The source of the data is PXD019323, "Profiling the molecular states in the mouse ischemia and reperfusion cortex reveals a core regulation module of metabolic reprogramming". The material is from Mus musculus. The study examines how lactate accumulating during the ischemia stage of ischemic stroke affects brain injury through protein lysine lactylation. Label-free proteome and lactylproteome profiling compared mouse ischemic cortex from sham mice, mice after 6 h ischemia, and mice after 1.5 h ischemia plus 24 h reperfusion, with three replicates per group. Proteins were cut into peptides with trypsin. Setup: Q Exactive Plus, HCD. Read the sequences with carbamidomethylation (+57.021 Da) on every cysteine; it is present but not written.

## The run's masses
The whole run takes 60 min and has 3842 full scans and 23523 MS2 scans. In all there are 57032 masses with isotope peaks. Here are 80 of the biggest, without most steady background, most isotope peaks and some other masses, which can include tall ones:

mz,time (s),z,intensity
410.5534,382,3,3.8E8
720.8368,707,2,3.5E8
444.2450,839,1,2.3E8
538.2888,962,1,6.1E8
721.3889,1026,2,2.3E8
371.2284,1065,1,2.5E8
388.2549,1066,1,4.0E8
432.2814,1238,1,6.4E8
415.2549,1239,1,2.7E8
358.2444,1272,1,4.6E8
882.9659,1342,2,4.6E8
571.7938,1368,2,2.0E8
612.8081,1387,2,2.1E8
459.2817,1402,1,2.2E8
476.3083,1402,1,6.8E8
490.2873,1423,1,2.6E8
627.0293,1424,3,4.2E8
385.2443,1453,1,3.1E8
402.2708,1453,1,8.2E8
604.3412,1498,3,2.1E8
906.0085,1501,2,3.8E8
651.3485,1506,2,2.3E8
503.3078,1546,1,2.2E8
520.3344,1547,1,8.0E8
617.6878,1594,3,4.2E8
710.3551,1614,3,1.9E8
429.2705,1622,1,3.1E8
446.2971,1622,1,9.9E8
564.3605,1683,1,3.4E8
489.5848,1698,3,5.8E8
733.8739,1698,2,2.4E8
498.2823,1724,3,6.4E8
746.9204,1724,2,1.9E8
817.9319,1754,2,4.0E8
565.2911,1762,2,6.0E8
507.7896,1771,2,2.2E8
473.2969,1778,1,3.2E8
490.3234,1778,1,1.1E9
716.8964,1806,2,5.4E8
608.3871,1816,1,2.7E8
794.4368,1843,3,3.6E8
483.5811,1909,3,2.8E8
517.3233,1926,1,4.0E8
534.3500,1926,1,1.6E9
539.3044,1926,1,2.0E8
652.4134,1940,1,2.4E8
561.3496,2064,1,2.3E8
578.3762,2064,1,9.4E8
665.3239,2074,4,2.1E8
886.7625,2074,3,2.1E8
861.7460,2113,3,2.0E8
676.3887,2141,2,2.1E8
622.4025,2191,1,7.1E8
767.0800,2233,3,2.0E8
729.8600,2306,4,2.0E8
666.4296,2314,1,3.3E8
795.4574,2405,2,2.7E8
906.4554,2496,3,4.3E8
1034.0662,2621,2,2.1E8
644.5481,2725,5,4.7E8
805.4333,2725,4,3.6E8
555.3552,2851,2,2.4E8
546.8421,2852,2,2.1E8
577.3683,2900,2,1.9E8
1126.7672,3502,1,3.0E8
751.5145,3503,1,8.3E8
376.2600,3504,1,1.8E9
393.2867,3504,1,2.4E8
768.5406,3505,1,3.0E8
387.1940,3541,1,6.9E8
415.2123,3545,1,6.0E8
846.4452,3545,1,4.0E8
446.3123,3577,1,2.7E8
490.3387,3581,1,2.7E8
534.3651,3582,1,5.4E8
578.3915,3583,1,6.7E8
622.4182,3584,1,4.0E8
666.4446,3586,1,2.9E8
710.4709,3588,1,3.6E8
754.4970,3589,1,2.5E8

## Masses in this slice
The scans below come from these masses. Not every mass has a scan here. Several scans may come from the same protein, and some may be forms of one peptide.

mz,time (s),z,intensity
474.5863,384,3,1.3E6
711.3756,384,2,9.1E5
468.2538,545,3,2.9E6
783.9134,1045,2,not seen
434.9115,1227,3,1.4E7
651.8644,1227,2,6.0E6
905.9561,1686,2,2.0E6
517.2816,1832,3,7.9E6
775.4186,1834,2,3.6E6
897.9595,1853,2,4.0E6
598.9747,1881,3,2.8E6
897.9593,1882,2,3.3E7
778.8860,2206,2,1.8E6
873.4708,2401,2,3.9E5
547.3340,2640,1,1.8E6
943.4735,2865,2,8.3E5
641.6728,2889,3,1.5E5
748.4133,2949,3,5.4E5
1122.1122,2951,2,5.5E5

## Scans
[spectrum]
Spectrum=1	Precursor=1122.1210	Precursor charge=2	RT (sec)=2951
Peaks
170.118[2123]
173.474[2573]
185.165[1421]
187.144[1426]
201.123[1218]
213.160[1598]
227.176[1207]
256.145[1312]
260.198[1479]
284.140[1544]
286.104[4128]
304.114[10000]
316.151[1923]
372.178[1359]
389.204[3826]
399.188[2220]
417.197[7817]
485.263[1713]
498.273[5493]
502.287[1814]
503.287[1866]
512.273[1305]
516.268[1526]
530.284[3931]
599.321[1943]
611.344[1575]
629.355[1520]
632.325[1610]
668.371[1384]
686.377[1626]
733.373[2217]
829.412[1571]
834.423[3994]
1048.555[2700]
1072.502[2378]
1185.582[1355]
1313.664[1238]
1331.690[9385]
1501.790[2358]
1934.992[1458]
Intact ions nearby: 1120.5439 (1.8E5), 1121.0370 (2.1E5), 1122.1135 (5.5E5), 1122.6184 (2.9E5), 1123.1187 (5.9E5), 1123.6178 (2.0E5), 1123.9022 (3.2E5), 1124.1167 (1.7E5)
Peaks accounted for: 304.11 b3 | 1331.69 y10 | 417.20 b4 | 498.27 internal-PWK[hydroxyisobutyryl] | 286.10 b3-H2O | 834.42 y7 | 530.28 b5 | 389.20 a4 | 1048.56 y8 | 1501.79 y12 | 399.19 b4-H2O | 733.37 y6 | 599.32 internal-PWK[hydroxyisobutyryl]T | 316.15 internal-SDL | 503.29 y4 | 502.29 a5 | 632.33 y5 | 213.16 internal-IV | 611.34 b6-H2O | 829.41 internal-PWK[hydroxyisobutyryl]TTE | 284.14 internal-PW | 629.36 b6 | 260.20 y2 | 185.17 internal-IV-CO | 256.15 internal-PW-CO | 512.27 b5-H2O | 1313.66 y10-H2O | 227.18 internal-LI
Hits:
- TSDLIVLGLPWK[hydroxyisobutyryl]TTEQDLK (probable)
Source protein: TAR DNA-binding protein 43 (Tardbp, Q921F2)

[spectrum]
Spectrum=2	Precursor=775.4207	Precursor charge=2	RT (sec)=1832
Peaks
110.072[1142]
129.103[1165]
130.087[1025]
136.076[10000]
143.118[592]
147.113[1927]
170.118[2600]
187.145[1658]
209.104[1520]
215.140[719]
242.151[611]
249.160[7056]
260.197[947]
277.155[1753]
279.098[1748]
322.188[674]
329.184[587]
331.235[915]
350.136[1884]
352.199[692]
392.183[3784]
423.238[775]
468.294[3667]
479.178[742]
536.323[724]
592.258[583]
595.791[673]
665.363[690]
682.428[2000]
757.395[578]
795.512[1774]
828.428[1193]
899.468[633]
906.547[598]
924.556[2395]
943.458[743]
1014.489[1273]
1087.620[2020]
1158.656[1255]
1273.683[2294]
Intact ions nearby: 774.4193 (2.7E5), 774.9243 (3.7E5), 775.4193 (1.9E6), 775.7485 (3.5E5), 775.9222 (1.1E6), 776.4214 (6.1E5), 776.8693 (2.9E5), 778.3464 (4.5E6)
Peaks accounted for: 136.08 imm Y | 249.16 a2 | 392.18 b3 | 468.29 y4 | 924.56 y7 | 1273.68 y10 | 1087.62 y8 | 682.43 y5 | 147.11 y1 | 350.14 internal-YDA | 795.51 y6 | 277.16 b2 | 279.10 internal-YD | 209.10 internal-HA | 1158.66 y9 | 129.10 y1-H2O | 110.07 imm H | 130.09 y1-NH3 | 260.20 y2 | 331.24 y3 | 423.24 internal-K[hydroxyisobutyryl]HA | 479.18 internal-DAYE | 536.32 internal-LK[hydroxyisobutyryl]HA | 352.20 internal-K[hydroxyisobutyryl]H | 322.19 internal-HAL | 906.55 y7-H2O
Hits:
- LYDAYELK[hydroxyisobutyryl]HALK (probable)
Source protein: Annexin A5 (Anxa5, P48036)

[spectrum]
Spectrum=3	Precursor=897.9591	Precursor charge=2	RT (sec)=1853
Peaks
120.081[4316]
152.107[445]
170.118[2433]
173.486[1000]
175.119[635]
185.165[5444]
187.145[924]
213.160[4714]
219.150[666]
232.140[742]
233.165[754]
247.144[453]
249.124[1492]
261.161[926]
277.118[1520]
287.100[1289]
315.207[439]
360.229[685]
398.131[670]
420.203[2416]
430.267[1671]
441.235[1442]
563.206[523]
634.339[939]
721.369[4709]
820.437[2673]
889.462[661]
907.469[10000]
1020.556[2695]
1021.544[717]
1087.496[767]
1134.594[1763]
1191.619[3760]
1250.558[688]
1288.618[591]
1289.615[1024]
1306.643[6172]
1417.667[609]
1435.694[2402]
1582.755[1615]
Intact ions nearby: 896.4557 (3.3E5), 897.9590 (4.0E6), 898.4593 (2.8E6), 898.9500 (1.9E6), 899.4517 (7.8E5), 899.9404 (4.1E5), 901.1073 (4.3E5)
Peaks accounted for: 907.47 y8 | 1306.64 y12 | 185.17 a2 | 213.16 b2 | 721.37 y6 | 120.08 imm F | 1191.62 y11 | 1020.56 y9 | 820.44 y7 | 420.20 y4 | 1435.69 y13 | 1134.59 y10 | 1582.76 y14 | 277.12 internal-FE | 249.12 internal-FE-CO | 287.10 internal-DGN | 1289.62 y12-NH3 | 634.34 y5 | 232.14 y2 | 360.23 b3 | 219.15 internal-VF-CO | 889.46 y8-H2O | 175.12 y1 | 1417.67 y13-H2O | 247.14 internal-VF
Hits:
- IVFEDGNISVSK[hydroxyisobutyryl]GMGR (probable)
Source protein: Dihydropyrimidinase-related protein 1 (Crmp1, P97427)

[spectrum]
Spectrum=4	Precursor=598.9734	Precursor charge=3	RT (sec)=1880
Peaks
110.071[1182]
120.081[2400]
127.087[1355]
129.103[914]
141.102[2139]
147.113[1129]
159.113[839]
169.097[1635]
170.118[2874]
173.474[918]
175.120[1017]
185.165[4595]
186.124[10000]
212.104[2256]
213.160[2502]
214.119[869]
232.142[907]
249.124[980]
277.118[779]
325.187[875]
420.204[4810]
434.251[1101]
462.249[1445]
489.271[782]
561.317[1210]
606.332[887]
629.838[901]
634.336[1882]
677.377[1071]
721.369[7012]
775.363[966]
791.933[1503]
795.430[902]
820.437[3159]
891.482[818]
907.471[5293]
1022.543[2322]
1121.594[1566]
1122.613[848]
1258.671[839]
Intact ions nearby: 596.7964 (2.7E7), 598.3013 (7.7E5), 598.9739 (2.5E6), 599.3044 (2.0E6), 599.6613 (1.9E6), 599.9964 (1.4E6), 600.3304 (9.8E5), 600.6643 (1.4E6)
The same neutral mass as scan 3, in a different charge state and at about the same time. Recurring here: scan 3's b2, y1, y2, y4, y5, y6, y7 and y8.
Peaks accounted for: 721.37 y6 | 907.47 y8 | 420.20 y4 | 185.17 a2 | 820.44 y7 | 213.16 b2 | 120.08 imm F | 634.34 y5 | 175.12 y1 | 249.12 internal-FE-CO | 775.36 b7 | 232.14 y2 | 489.27 b4 | 277.12 internal-FE
Hits:
- IVFEDGNISVSK[hydroxyisobutyryl]GMGR (probable)
Source protein: Dihydropyrimidinase-related protein 1 (Crmp1, P97427)

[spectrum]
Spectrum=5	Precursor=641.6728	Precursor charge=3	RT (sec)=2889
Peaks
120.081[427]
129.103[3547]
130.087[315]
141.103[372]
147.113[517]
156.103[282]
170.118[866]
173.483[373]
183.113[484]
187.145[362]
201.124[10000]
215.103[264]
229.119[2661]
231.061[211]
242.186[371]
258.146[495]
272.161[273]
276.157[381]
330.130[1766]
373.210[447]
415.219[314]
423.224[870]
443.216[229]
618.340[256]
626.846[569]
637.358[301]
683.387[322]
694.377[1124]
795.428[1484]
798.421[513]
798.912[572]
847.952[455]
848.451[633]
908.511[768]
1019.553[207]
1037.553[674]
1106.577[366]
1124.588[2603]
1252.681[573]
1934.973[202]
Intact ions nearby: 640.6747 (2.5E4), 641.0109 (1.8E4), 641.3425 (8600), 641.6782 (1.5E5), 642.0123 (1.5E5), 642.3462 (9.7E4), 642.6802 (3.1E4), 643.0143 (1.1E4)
Peaks accounted for: 201.12 a2 | 129.10 y1-H2O | 229.12 b2 | 1124.59 y9 | 330.13 internal-VDD | 795.43 y6 | 694.38 y5 | 423.22 y3 | 908.51 y7 | 1037.55 y8 | 848.45 y14^2+ 13C | 1252.68 y10 | 626.85 y10^2+ | 147.11 y1 | 798.42 y13^2+ | 258.15 y2-H2O | 847.95 y14^2+ | 373.21 internal-TGK[hydroxyisobutyryl] | 120.08 imm F | 276.16 y2 | 242.19 internal-LK | 1106.58 y9-H2O | 683.39 y11^2+ | 130.09 y1-NH3 | 415.22 a4 | 637.36 y4 | 272.16 internal-GK[hydroxyisobutyryl] | 215.10 internal-VD | 443.22 b4 | 231.06 internal-DD | 1019.55 y8-H2O
Hits:
- DLVDDLKSELTGK[hydroxyisobutyryl]FEK (probable)
Source protein: Annexin A5 (Anxa5, P48036)

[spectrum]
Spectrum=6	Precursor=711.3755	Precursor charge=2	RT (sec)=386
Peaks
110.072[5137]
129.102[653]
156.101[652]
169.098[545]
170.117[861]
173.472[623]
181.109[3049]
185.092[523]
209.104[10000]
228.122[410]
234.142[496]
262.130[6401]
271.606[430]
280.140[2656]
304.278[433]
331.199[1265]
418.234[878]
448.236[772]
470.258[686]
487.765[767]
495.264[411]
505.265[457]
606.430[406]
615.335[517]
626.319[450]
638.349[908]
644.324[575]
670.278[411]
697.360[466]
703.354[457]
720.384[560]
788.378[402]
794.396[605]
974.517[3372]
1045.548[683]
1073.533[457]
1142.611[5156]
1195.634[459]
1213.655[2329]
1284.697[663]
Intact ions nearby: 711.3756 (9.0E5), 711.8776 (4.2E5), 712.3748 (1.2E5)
Peaks accounted for: 209.10 b2 | 262.13 b3-H2O | 1142.61 y11 | 110.07 imm H | 974.52 y9 | 181.11 a2 | 280.14 b3 | 1213.66 y12 | 331.20 y3 | 638.35 internal-PAPSAK[hydroxyisobutyryl] | 418.23 y4 | 448.24 b5 | 487.77 y9^2+ | 1045.55 y10 | 1284.70 y13 | 129.10 y1-H2O | 644.32 internal-PSAK[hydroxyisobutyryl]SS | 169.10 internal-AP | 185.09 internal-PS | 234.14 y2 | 1195.63 y12-H2O | 505.27 y5 | 1073.53 b11-H2O | 703.35 b8
Hits:
- HAAPAPSAK[hydroxyisobutyryl]SSPSK (probable)
Source protein: Dihydropyrimidinase-related protein 1 (Crmp1, P97427)

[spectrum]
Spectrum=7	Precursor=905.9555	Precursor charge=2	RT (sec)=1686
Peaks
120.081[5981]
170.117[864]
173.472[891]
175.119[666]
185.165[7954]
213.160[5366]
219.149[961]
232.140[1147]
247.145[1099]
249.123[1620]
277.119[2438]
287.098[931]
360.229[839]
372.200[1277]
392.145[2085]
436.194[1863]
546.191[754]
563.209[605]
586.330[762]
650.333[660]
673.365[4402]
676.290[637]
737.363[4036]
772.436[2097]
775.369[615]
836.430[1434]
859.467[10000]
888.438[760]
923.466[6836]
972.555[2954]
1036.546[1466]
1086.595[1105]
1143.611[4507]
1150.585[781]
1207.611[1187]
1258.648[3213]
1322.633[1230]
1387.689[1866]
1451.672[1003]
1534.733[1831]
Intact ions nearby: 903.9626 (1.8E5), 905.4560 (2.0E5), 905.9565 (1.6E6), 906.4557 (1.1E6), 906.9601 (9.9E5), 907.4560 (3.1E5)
Against scan 3, this peptide measures about 15.99 Da heavier. The peaks in common include that scan's b2, b3, y1 and y2. Shifted by that mass: scan 3's y4 to 436.19, y5 to 650.33, y6 to 737.36, y7 to 836.43, y8 to 923.47.
Peaks accounted for: 859.47 y8-CH4SO | 185.17 a2 | 923.47 y8 | 120.08 imm F | 213.16 b2 | 1143.61 y11-CH4SO | 673.37 y6-CH4SO | 737.36 y6 | 277.12 internal-FE | 772.44 y7-CH4SO | 392.15 internal-FED | 1387.69 y13-CH4SO | 436.19 y4 | 249.12 internal-FE-CO | 1036.55 y9 | 836.43 y7 | 372.20 y4-CH4SO | 1322.63 y12 | 1207.61 y11 | 232.14 y2 | 1086.60 y10-CH4SO | 247.15 internal-VF | 1451.67 y13 | 219.15 internal-VF-CO | 287.10 internal-DGN | 360.23 b3 | 1150.59 y10 | 586.33 y5-CH4SO | 888.44 b8 | 175.12 y1 | 650.33 y5 | 775.37 b7
Hits:
- IVFEDGNISVSK[hydroxyisobutyryl]GM[Oxidation]GR (probable)
Source protein: Dihydropyrimidinase-related protein 1 (Crmp1, P97427)

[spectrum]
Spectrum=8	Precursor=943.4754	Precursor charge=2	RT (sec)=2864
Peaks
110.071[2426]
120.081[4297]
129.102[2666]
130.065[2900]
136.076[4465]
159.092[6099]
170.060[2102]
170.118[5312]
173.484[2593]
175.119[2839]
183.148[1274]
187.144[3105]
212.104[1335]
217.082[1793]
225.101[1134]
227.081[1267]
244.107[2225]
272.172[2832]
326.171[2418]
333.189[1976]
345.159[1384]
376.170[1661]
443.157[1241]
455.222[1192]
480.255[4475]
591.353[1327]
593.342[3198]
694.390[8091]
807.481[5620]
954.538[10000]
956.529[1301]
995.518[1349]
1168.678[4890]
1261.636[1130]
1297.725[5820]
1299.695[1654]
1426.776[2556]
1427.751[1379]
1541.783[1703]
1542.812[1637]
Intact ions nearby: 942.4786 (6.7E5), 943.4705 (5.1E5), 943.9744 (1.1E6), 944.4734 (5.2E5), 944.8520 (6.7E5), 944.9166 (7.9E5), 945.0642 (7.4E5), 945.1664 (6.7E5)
Peaks accounted for: 954.54 y8 | 694.39 y6 | 159.09 imm W | 1297.73 y10 | 807.48 y7 | 1168.68 y9 | 480.26 y4 | 120.08 imm F | 593.34 y5 | 175.12 y1 | 1426.78 y11 | 244.11 b2 | 333.19 y3 | 217.08 internal-TD | 1541.78 y12 | 345.16 b3
Hits:
- WGTDEEK[hydroxyisobutyryl]FITIFGTR (probable)
Source protein: Annexin A5 (Anxa5, P48036)

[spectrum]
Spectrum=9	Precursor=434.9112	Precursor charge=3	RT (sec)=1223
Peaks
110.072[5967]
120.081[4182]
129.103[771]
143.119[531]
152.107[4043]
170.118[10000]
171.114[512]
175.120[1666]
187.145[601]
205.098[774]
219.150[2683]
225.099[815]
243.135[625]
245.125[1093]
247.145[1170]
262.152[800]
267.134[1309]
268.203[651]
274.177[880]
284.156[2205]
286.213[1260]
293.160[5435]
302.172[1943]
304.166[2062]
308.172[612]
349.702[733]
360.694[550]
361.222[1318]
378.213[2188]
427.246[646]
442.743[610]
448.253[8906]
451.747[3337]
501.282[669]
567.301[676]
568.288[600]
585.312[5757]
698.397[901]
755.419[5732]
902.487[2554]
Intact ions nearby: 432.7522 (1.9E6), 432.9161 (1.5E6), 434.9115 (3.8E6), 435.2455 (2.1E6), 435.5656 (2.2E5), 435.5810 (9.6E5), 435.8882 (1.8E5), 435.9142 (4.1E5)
Peaks accounted for: 448.25 y4 | 110.07 imm H | 585.31 y5 | 755.42 y7 | 293.16 y5^2+ | 120.08 imm F | 451.75 y8^2+ | 219.15 internal-VF-CO | 902.49 y8 | 378.21 y7^2+ | 304.17 internal-VFG | 302.17 b2 | 175.12 y1 | 361.22 y3 | 247.15 internal-VF | 245.13 y2-NH3 | 698.40 y6 | 274.18 a2 | 225.10 internal-HS | 262.15 y2 | 205.10 internal-FG | 349.70 y6^2+ | 567.30 y5-H2O | 501.28 y9^2+ | 308.17 internal-GLH | 442.74 y8-H2O^2+ | 568.29 y5-NH3 | 143.12 internal-GL-CO | 171.11 internal-GL
Hits:
- SK[hydroxyisobutyryl]VFGLHSVSR (probable)
Source protein: Dihydropyrimidinase-related protein 1 (Crmp1, P97427)

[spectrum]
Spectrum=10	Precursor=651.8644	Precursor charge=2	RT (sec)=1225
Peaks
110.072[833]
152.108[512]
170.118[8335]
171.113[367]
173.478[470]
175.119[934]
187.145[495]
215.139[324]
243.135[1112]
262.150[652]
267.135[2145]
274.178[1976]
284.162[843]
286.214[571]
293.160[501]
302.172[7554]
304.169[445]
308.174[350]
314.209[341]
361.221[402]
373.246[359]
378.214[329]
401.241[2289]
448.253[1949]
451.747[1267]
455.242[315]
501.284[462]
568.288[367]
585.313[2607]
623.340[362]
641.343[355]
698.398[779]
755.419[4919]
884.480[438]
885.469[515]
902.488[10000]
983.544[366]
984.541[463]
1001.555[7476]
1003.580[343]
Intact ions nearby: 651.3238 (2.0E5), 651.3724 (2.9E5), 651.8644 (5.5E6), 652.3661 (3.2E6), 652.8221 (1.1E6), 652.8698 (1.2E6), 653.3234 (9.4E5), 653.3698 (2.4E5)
Same neutral mass as scan 9, at another charge and at about the same time. The peaks in common include that scan's y5, y5^2+, y6, y7, y7^2+, y8, y8^2+ and y9^2+.
Peaks accounted for: 902.49 y8 | 302.17 b2 | 1001.56 y9 | 755.42 y7 | 585.31 y5 | 401.24 b3 | 274.18 a2 | 448.25 y4 | 451.75 y8^2+ | 175.12 y1 | 284.16 b2-H2O | 110.07 imm H | 698.40 y6 | 262.15 y2 | 286.21 internal-K[hydroxyisobutyryl]V-CO | 885.47 y8-NH3 | 293.16 y5^2+ | 501.28 y9^2+ | 304.17 internal-VFG | 884.48 y8-H2O | 361.22 y3 | 171.11 internal-GL | 568.29 y5-NH3 | 983.54 y9-H2O | 373.25 a3 | 308.17 internal-GLH | 314.21 internal-K[hydroxyisobutyryl]V | 378.21 y7^2+ | 455.24 internal-FGLH
Hits:
- SK[hydroxyisobutyryl]VFGLHSVSR (probable)
Source protein: Dihydropyrimidinase-related protein 1 (Crmp1, P97427)

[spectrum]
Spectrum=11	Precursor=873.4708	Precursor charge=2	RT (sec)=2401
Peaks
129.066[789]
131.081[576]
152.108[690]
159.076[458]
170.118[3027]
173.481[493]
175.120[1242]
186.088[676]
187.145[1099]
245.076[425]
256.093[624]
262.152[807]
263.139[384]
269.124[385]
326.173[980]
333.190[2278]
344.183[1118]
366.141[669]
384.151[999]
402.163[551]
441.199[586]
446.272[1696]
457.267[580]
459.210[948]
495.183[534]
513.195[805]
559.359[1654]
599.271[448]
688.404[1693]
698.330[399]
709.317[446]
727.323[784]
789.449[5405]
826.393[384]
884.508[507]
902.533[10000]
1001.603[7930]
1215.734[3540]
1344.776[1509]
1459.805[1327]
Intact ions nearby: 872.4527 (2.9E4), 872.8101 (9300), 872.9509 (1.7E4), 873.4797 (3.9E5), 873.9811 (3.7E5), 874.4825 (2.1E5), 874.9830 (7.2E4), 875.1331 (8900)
Peaks accounted for: 902.53 y8 | 1001.60 y9 | 789.45 y7 | 1215.73 y10 | 333.19 y3 | 446.27 y4 | 688.40 y6 | 559.36 y5 | 1344.78 y11 | 1459.81 y12 | 175.12 y1 | 344.18 internal-EK[hydroxyisobutyryl] | 384.15 b5-H2O | 326.17 internal-EK[hydroxyisobutyryl]-H2O | 459.21 internal-DEK[hydroxyisobutyryl] | 262.15 y2 | 513.20 b6-H2O | 129.07 b2 | 727.32 b7-H2O | 186.09 b3 | 441.20 internal-DEK[hydroxyisobutyryl]-H2O | 457.27 internal-LTEI | 131.08 internal-GT-CO | 402.16 b5 | 159.08 internal-GT | 245.08 internal-DE | 269.12 b4-H2O | 826.39 b8-H2O
Hits:
- GAGTDEK[hydroxyisobutyryl]VLTEIIASR (probable)
Source protein: Annexin A5 (Anxa5, P48036)

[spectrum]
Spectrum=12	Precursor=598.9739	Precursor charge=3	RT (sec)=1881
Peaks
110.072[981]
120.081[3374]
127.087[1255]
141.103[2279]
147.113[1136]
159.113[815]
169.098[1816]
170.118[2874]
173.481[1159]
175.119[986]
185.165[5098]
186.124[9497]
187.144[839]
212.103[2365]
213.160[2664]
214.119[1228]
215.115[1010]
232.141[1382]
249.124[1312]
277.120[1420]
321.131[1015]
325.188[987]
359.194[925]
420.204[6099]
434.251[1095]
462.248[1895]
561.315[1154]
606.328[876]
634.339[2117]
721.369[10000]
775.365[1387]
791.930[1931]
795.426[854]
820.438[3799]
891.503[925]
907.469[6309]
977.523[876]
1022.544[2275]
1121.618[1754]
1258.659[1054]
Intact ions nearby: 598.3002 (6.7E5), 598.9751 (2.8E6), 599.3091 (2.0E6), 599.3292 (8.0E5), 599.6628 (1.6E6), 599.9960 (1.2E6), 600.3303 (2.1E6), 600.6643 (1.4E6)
The same precursor as scan 4 and at about the same time. Recurring here: that scan's b7, y1, y2, y4, y5, y6, y7 and y8.
Peaks accounted for: 721.37 y6 | 907.47 y8 | 420.20 y4 | 185.17 a2 | 820.44 y7 | 120.08 imm F | 213.16 b2 | 634.34 y5 | 277.12 internal-FE | 775.37 b7 | 232.14 y2 | 249.12 internal-FE-CO | 215.12 y2-NH3 | 175.12 y1 | 359.19 internal-SK[hydroxyisobutyryl]G
Hits:
- IVFEDGNISVSK[hydroxyisobutyryl]GMGR (probable)
Source protein: Dihydropyrimidinase-related protein 1 (Crmp1, P97427)

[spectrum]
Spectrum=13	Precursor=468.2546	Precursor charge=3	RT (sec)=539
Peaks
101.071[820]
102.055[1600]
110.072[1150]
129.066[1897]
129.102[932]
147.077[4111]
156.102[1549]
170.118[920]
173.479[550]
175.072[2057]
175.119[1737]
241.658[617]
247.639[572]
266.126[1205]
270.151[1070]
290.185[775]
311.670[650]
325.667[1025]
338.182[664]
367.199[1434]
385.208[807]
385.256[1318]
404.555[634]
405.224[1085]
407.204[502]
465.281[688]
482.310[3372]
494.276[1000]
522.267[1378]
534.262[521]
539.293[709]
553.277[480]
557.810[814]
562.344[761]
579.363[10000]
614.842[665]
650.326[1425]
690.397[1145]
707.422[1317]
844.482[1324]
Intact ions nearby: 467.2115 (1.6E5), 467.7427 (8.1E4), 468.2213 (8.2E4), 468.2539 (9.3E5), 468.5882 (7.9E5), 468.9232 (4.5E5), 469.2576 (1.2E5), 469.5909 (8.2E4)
Peaks accounted for: 579.36 y5 | 147.08 a2 | 482.31 y4 | 175.07 b2 | 175.12 y1 | 367.20 internal-PSK[Lactyl]-H2O | 650.33 internal-PSK[Lactyl]HQ | 522.27 internal-PSK[Lactyl]H | 844.48 y7 | 385.26 y3 | 707.42 y6 | 266.13 internal-HQ | 110.07 imm H | 690.40 y6-NH3 | 101.07 imm Q | 557.81 y9-NH3^2+ | 385.21 internal-PSK[Lactyl] | 290.19 y5^2+ | 465.28 y4-NH3 | 614.84 y10^2+ | 338.18 internal-K[Lactyl]H | 241.66 y4^2+ | 553.28 internal-SK[Lactyl]HQ
Hits:
- SSPSK[Lactyl]HQPPPIR (probable)
Source protein: Dihydropyrimidinase-related protein 1 (Crmp1, P97427)

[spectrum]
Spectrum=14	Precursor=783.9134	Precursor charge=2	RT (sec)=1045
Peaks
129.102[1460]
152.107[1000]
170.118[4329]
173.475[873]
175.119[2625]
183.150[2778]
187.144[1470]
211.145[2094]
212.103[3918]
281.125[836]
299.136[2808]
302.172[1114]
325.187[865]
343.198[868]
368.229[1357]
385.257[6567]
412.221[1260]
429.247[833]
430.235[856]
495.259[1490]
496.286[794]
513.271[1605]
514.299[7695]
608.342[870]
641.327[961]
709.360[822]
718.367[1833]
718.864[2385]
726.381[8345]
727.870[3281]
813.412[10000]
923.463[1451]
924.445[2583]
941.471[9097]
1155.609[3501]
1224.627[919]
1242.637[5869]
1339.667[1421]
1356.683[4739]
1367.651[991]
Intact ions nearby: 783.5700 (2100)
Peaks accounted for: 813.41 y7 | 941.47 y8 | 726.38 y6 | 514.30 y4 | 385.26 y3 | 1242.64 y10 | 1356.68 y11 | 212.10 internal-PN | 1155.61 y9 | 299.14 internal-PNS | 183.15 a2 | 175.12 y1 | 924.45 y8-NH3 | 718.86 y12-NH3^2+ | 211.15 b2 | 718.37 y12-H2O^2+ | 513.27 internal-PNSK[hydroxyisobutyryl] | 923.46 y8-H2O | 368.23 y3-NH3 | 412.22 b4 | 302.17 internal-SK[hydroxyisobutyryl] | 641.33 internal-PNSK[hydroxyisobutyryl]Q | 1224.63 y10-H2O | 608.34 b5-H2O | 343.20 internal-K[hydroxyisobutyryl]Q | 325.19 b3 | 281.13 internal-PNS-H2O | 709.36 y6-NH3 | 496.29 y4-H2O
Hits:
- LPNSK[hydroxyisobutyryl]QSPDEPLR (probable)
Source protein: TAR DNA-binding protein 43 (Tardbp, Q921F2)

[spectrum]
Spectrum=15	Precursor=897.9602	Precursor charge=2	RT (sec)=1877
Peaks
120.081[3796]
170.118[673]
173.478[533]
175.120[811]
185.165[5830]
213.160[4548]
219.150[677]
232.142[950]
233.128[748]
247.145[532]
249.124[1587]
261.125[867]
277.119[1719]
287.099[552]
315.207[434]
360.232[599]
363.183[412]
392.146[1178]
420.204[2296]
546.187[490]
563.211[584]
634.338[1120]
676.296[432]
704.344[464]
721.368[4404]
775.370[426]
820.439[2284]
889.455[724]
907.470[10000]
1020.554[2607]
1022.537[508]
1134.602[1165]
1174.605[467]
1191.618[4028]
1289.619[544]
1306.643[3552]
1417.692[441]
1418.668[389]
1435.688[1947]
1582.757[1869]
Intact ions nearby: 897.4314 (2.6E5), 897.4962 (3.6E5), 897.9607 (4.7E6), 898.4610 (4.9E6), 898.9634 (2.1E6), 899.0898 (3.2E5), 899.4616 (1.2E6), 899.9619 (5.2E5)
Same precursor as scan 3 and at about the same time. Shared peaks include that scan's y7, y8, y9, y10, y11, y12, y13 and y14.
Peaks accounted for: 907.47 y8 | 185.17 a2 | 213.16 b2 | 721.37 y6 | 1191.62 y11 | 120.08 imm F | 1306.64 y12 | 1020.55 y9 | 420.20 y4 | 820.44 y7 | 1435.69 y13 | 1582.76 y14 | 277.12 internal-FE | 249.12 internal-FE-CO | 392.15 internal-FED | 1134.60 y10 | 634.34 y5 | 232.14 y2 | 175.12 y1 | 889.46 p-NH3^2+ | 219.15 internal-VF-CO | 360.23 b3 | 287.10 internal-DGN | 1289.62 y12-NH3 | 247.15 internal-VF | 704.34 y6-NH3 | 1417.69 y13-H2O | 775.37 b7 | 363.18 y3 | 1418.67 y13-NH3
Hits:
- IVFEDGNISVSK[hydroxyisobutyryl]GMGR (probable)
Source protein: Dihydropyrimidinase-related protein 1 (Crmp1, P97427)

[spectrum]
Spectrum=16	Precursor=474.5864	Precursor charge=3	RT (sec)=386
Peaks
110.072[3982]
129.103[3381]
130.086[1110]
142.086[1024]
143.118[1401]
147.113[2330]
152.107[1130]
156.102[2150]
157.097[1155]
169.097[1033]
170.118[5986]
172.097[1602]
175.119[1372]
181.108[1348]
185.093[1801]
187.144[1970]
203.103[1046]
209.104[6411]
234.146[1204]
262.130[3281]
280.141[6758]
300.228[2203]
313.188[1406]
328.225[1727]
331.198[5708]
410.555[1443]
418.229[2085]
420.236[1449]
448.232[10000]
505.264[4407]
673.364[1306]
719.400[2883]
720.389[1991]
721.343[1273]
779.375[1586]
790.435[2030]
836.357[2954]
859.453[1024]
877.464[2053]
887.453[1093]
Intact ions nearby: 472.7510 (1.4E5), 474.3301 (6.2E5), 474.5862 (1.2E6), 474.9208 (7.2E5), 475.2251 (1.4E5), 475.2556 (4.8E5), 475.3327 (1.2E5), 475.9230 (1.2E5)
The same neutral mass as scan 6, at another charge and at about the same time. Recurring here: that scan's b2, b3, b5, y2, y3, y4 and y5.
Peaks accounted for: 448.23 b5 | 280.14 b3 | 209.10 b2 | 331.20 y3 | 505.26 y5 | 110.07 imm H | 129.10 y1-H2O | 262.13 b3-H2O | 719.40 y6 | 147.11 y1 | 418.23 y4 | 877.46 y8 | 790.44 y7 | 185.09 internal-PS | 420.24 a5 | 313.19 y3-H2O | 181.11 a2 | 234.15 y2 | 157.10 y3-H2O^2+ | 130.09 y1-NH3 | 169.10 internal-AP | 859.45 y8-H2O
Hits:
- HAAPAPSAK[hydroxyisobutyryl]SSPSK (probable)
Source protein: Dihydropyrimidinase-related protein 1 (Crmp1, P97427)

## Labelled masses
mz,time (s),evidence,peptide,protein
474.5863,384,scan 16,HAAPAPSAK[hydroxyisobutyryl]SSPSK,Crmp1
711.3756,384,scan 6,HAAPAPSAK[hydroxyisobutyryl]SSPSK,Crmp1
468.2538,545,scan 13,SSPSK[Lactyl]HQPPPIR,Crmp1
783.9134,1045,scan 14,LPNSK[hydroxyisobutyryl]QSPDEPLR,Tardbp
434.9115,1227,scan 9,SK[hydroxyisobutyryl]VFGLHSVSR,Crmp1
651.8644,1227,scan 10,SK[hydroxyisobutyryl]VFGLHSVSR,Crmp1
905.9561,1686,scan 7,IVFEDGNISVSK[hydroxyisobutyryl]GM[Oxidation]GR,Crmp1
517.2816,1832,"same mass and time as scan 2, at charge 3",LYDAYELK[hydroxyisobutyryl]HALK,Anxa5
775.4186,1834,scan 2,LYDAYELK[hydroxyisobutyryl]HALK,Anxa5
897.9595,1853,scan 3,IVFEDGNISVSK[hydroxyisobutyryl]GMGR,Crmp1
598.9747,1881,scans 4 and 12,IVFEDGNISVSK[hydroxyisobutyryl]GMGR,Crmp1
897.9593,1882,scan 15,IVFEDGNISVSK[hydroxyisobutyryl]GMGR,Crmp1
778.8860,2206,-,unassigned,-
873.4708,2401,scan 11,GAGTDEK[hydroxyisobutyryl]VLTEIIASR,Anxa5
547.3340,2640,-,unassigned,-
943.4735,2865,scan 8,WGTDEEK[hydroxyisobutyryl]FITIFGTR,Anxa5
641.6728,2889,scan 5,DLVDDLKSELTGK[hydroxyisobutyryl]FEK,Anxa5
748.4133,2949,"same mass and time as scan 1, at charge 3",TSDLIVLGLPWK[hydroxyisobutyryl]TTEQDLK,Tardbp
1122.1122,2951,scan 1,TSDLIVLGLPWK[hydroxyisobutyryl]TTEQDLK,Tardbp

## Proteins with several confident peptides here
- Scans 1 and 14: 2 peptides of TAR DNA-binding protein 43 (Tardbp, Q921F2). These scans cover residues 103-121 and 177-189 of its 414 residues.
- Scans 2, 5, 8 and 11: 4 peptides of Annexin A5 (Anxa5, P48036). These scans cover residues 62-77, 88-115 and 185-199 of its 319 residues.
- Scans 3, 4, 6, 7, 9, 10, 12, 13, 15 and 16: 4 peptides of Dihydropyrimidinase-related protein 1 (Crmp1, P97427). These scans cover residues 452-467, 486-496 and 512-532 of its 572 residues.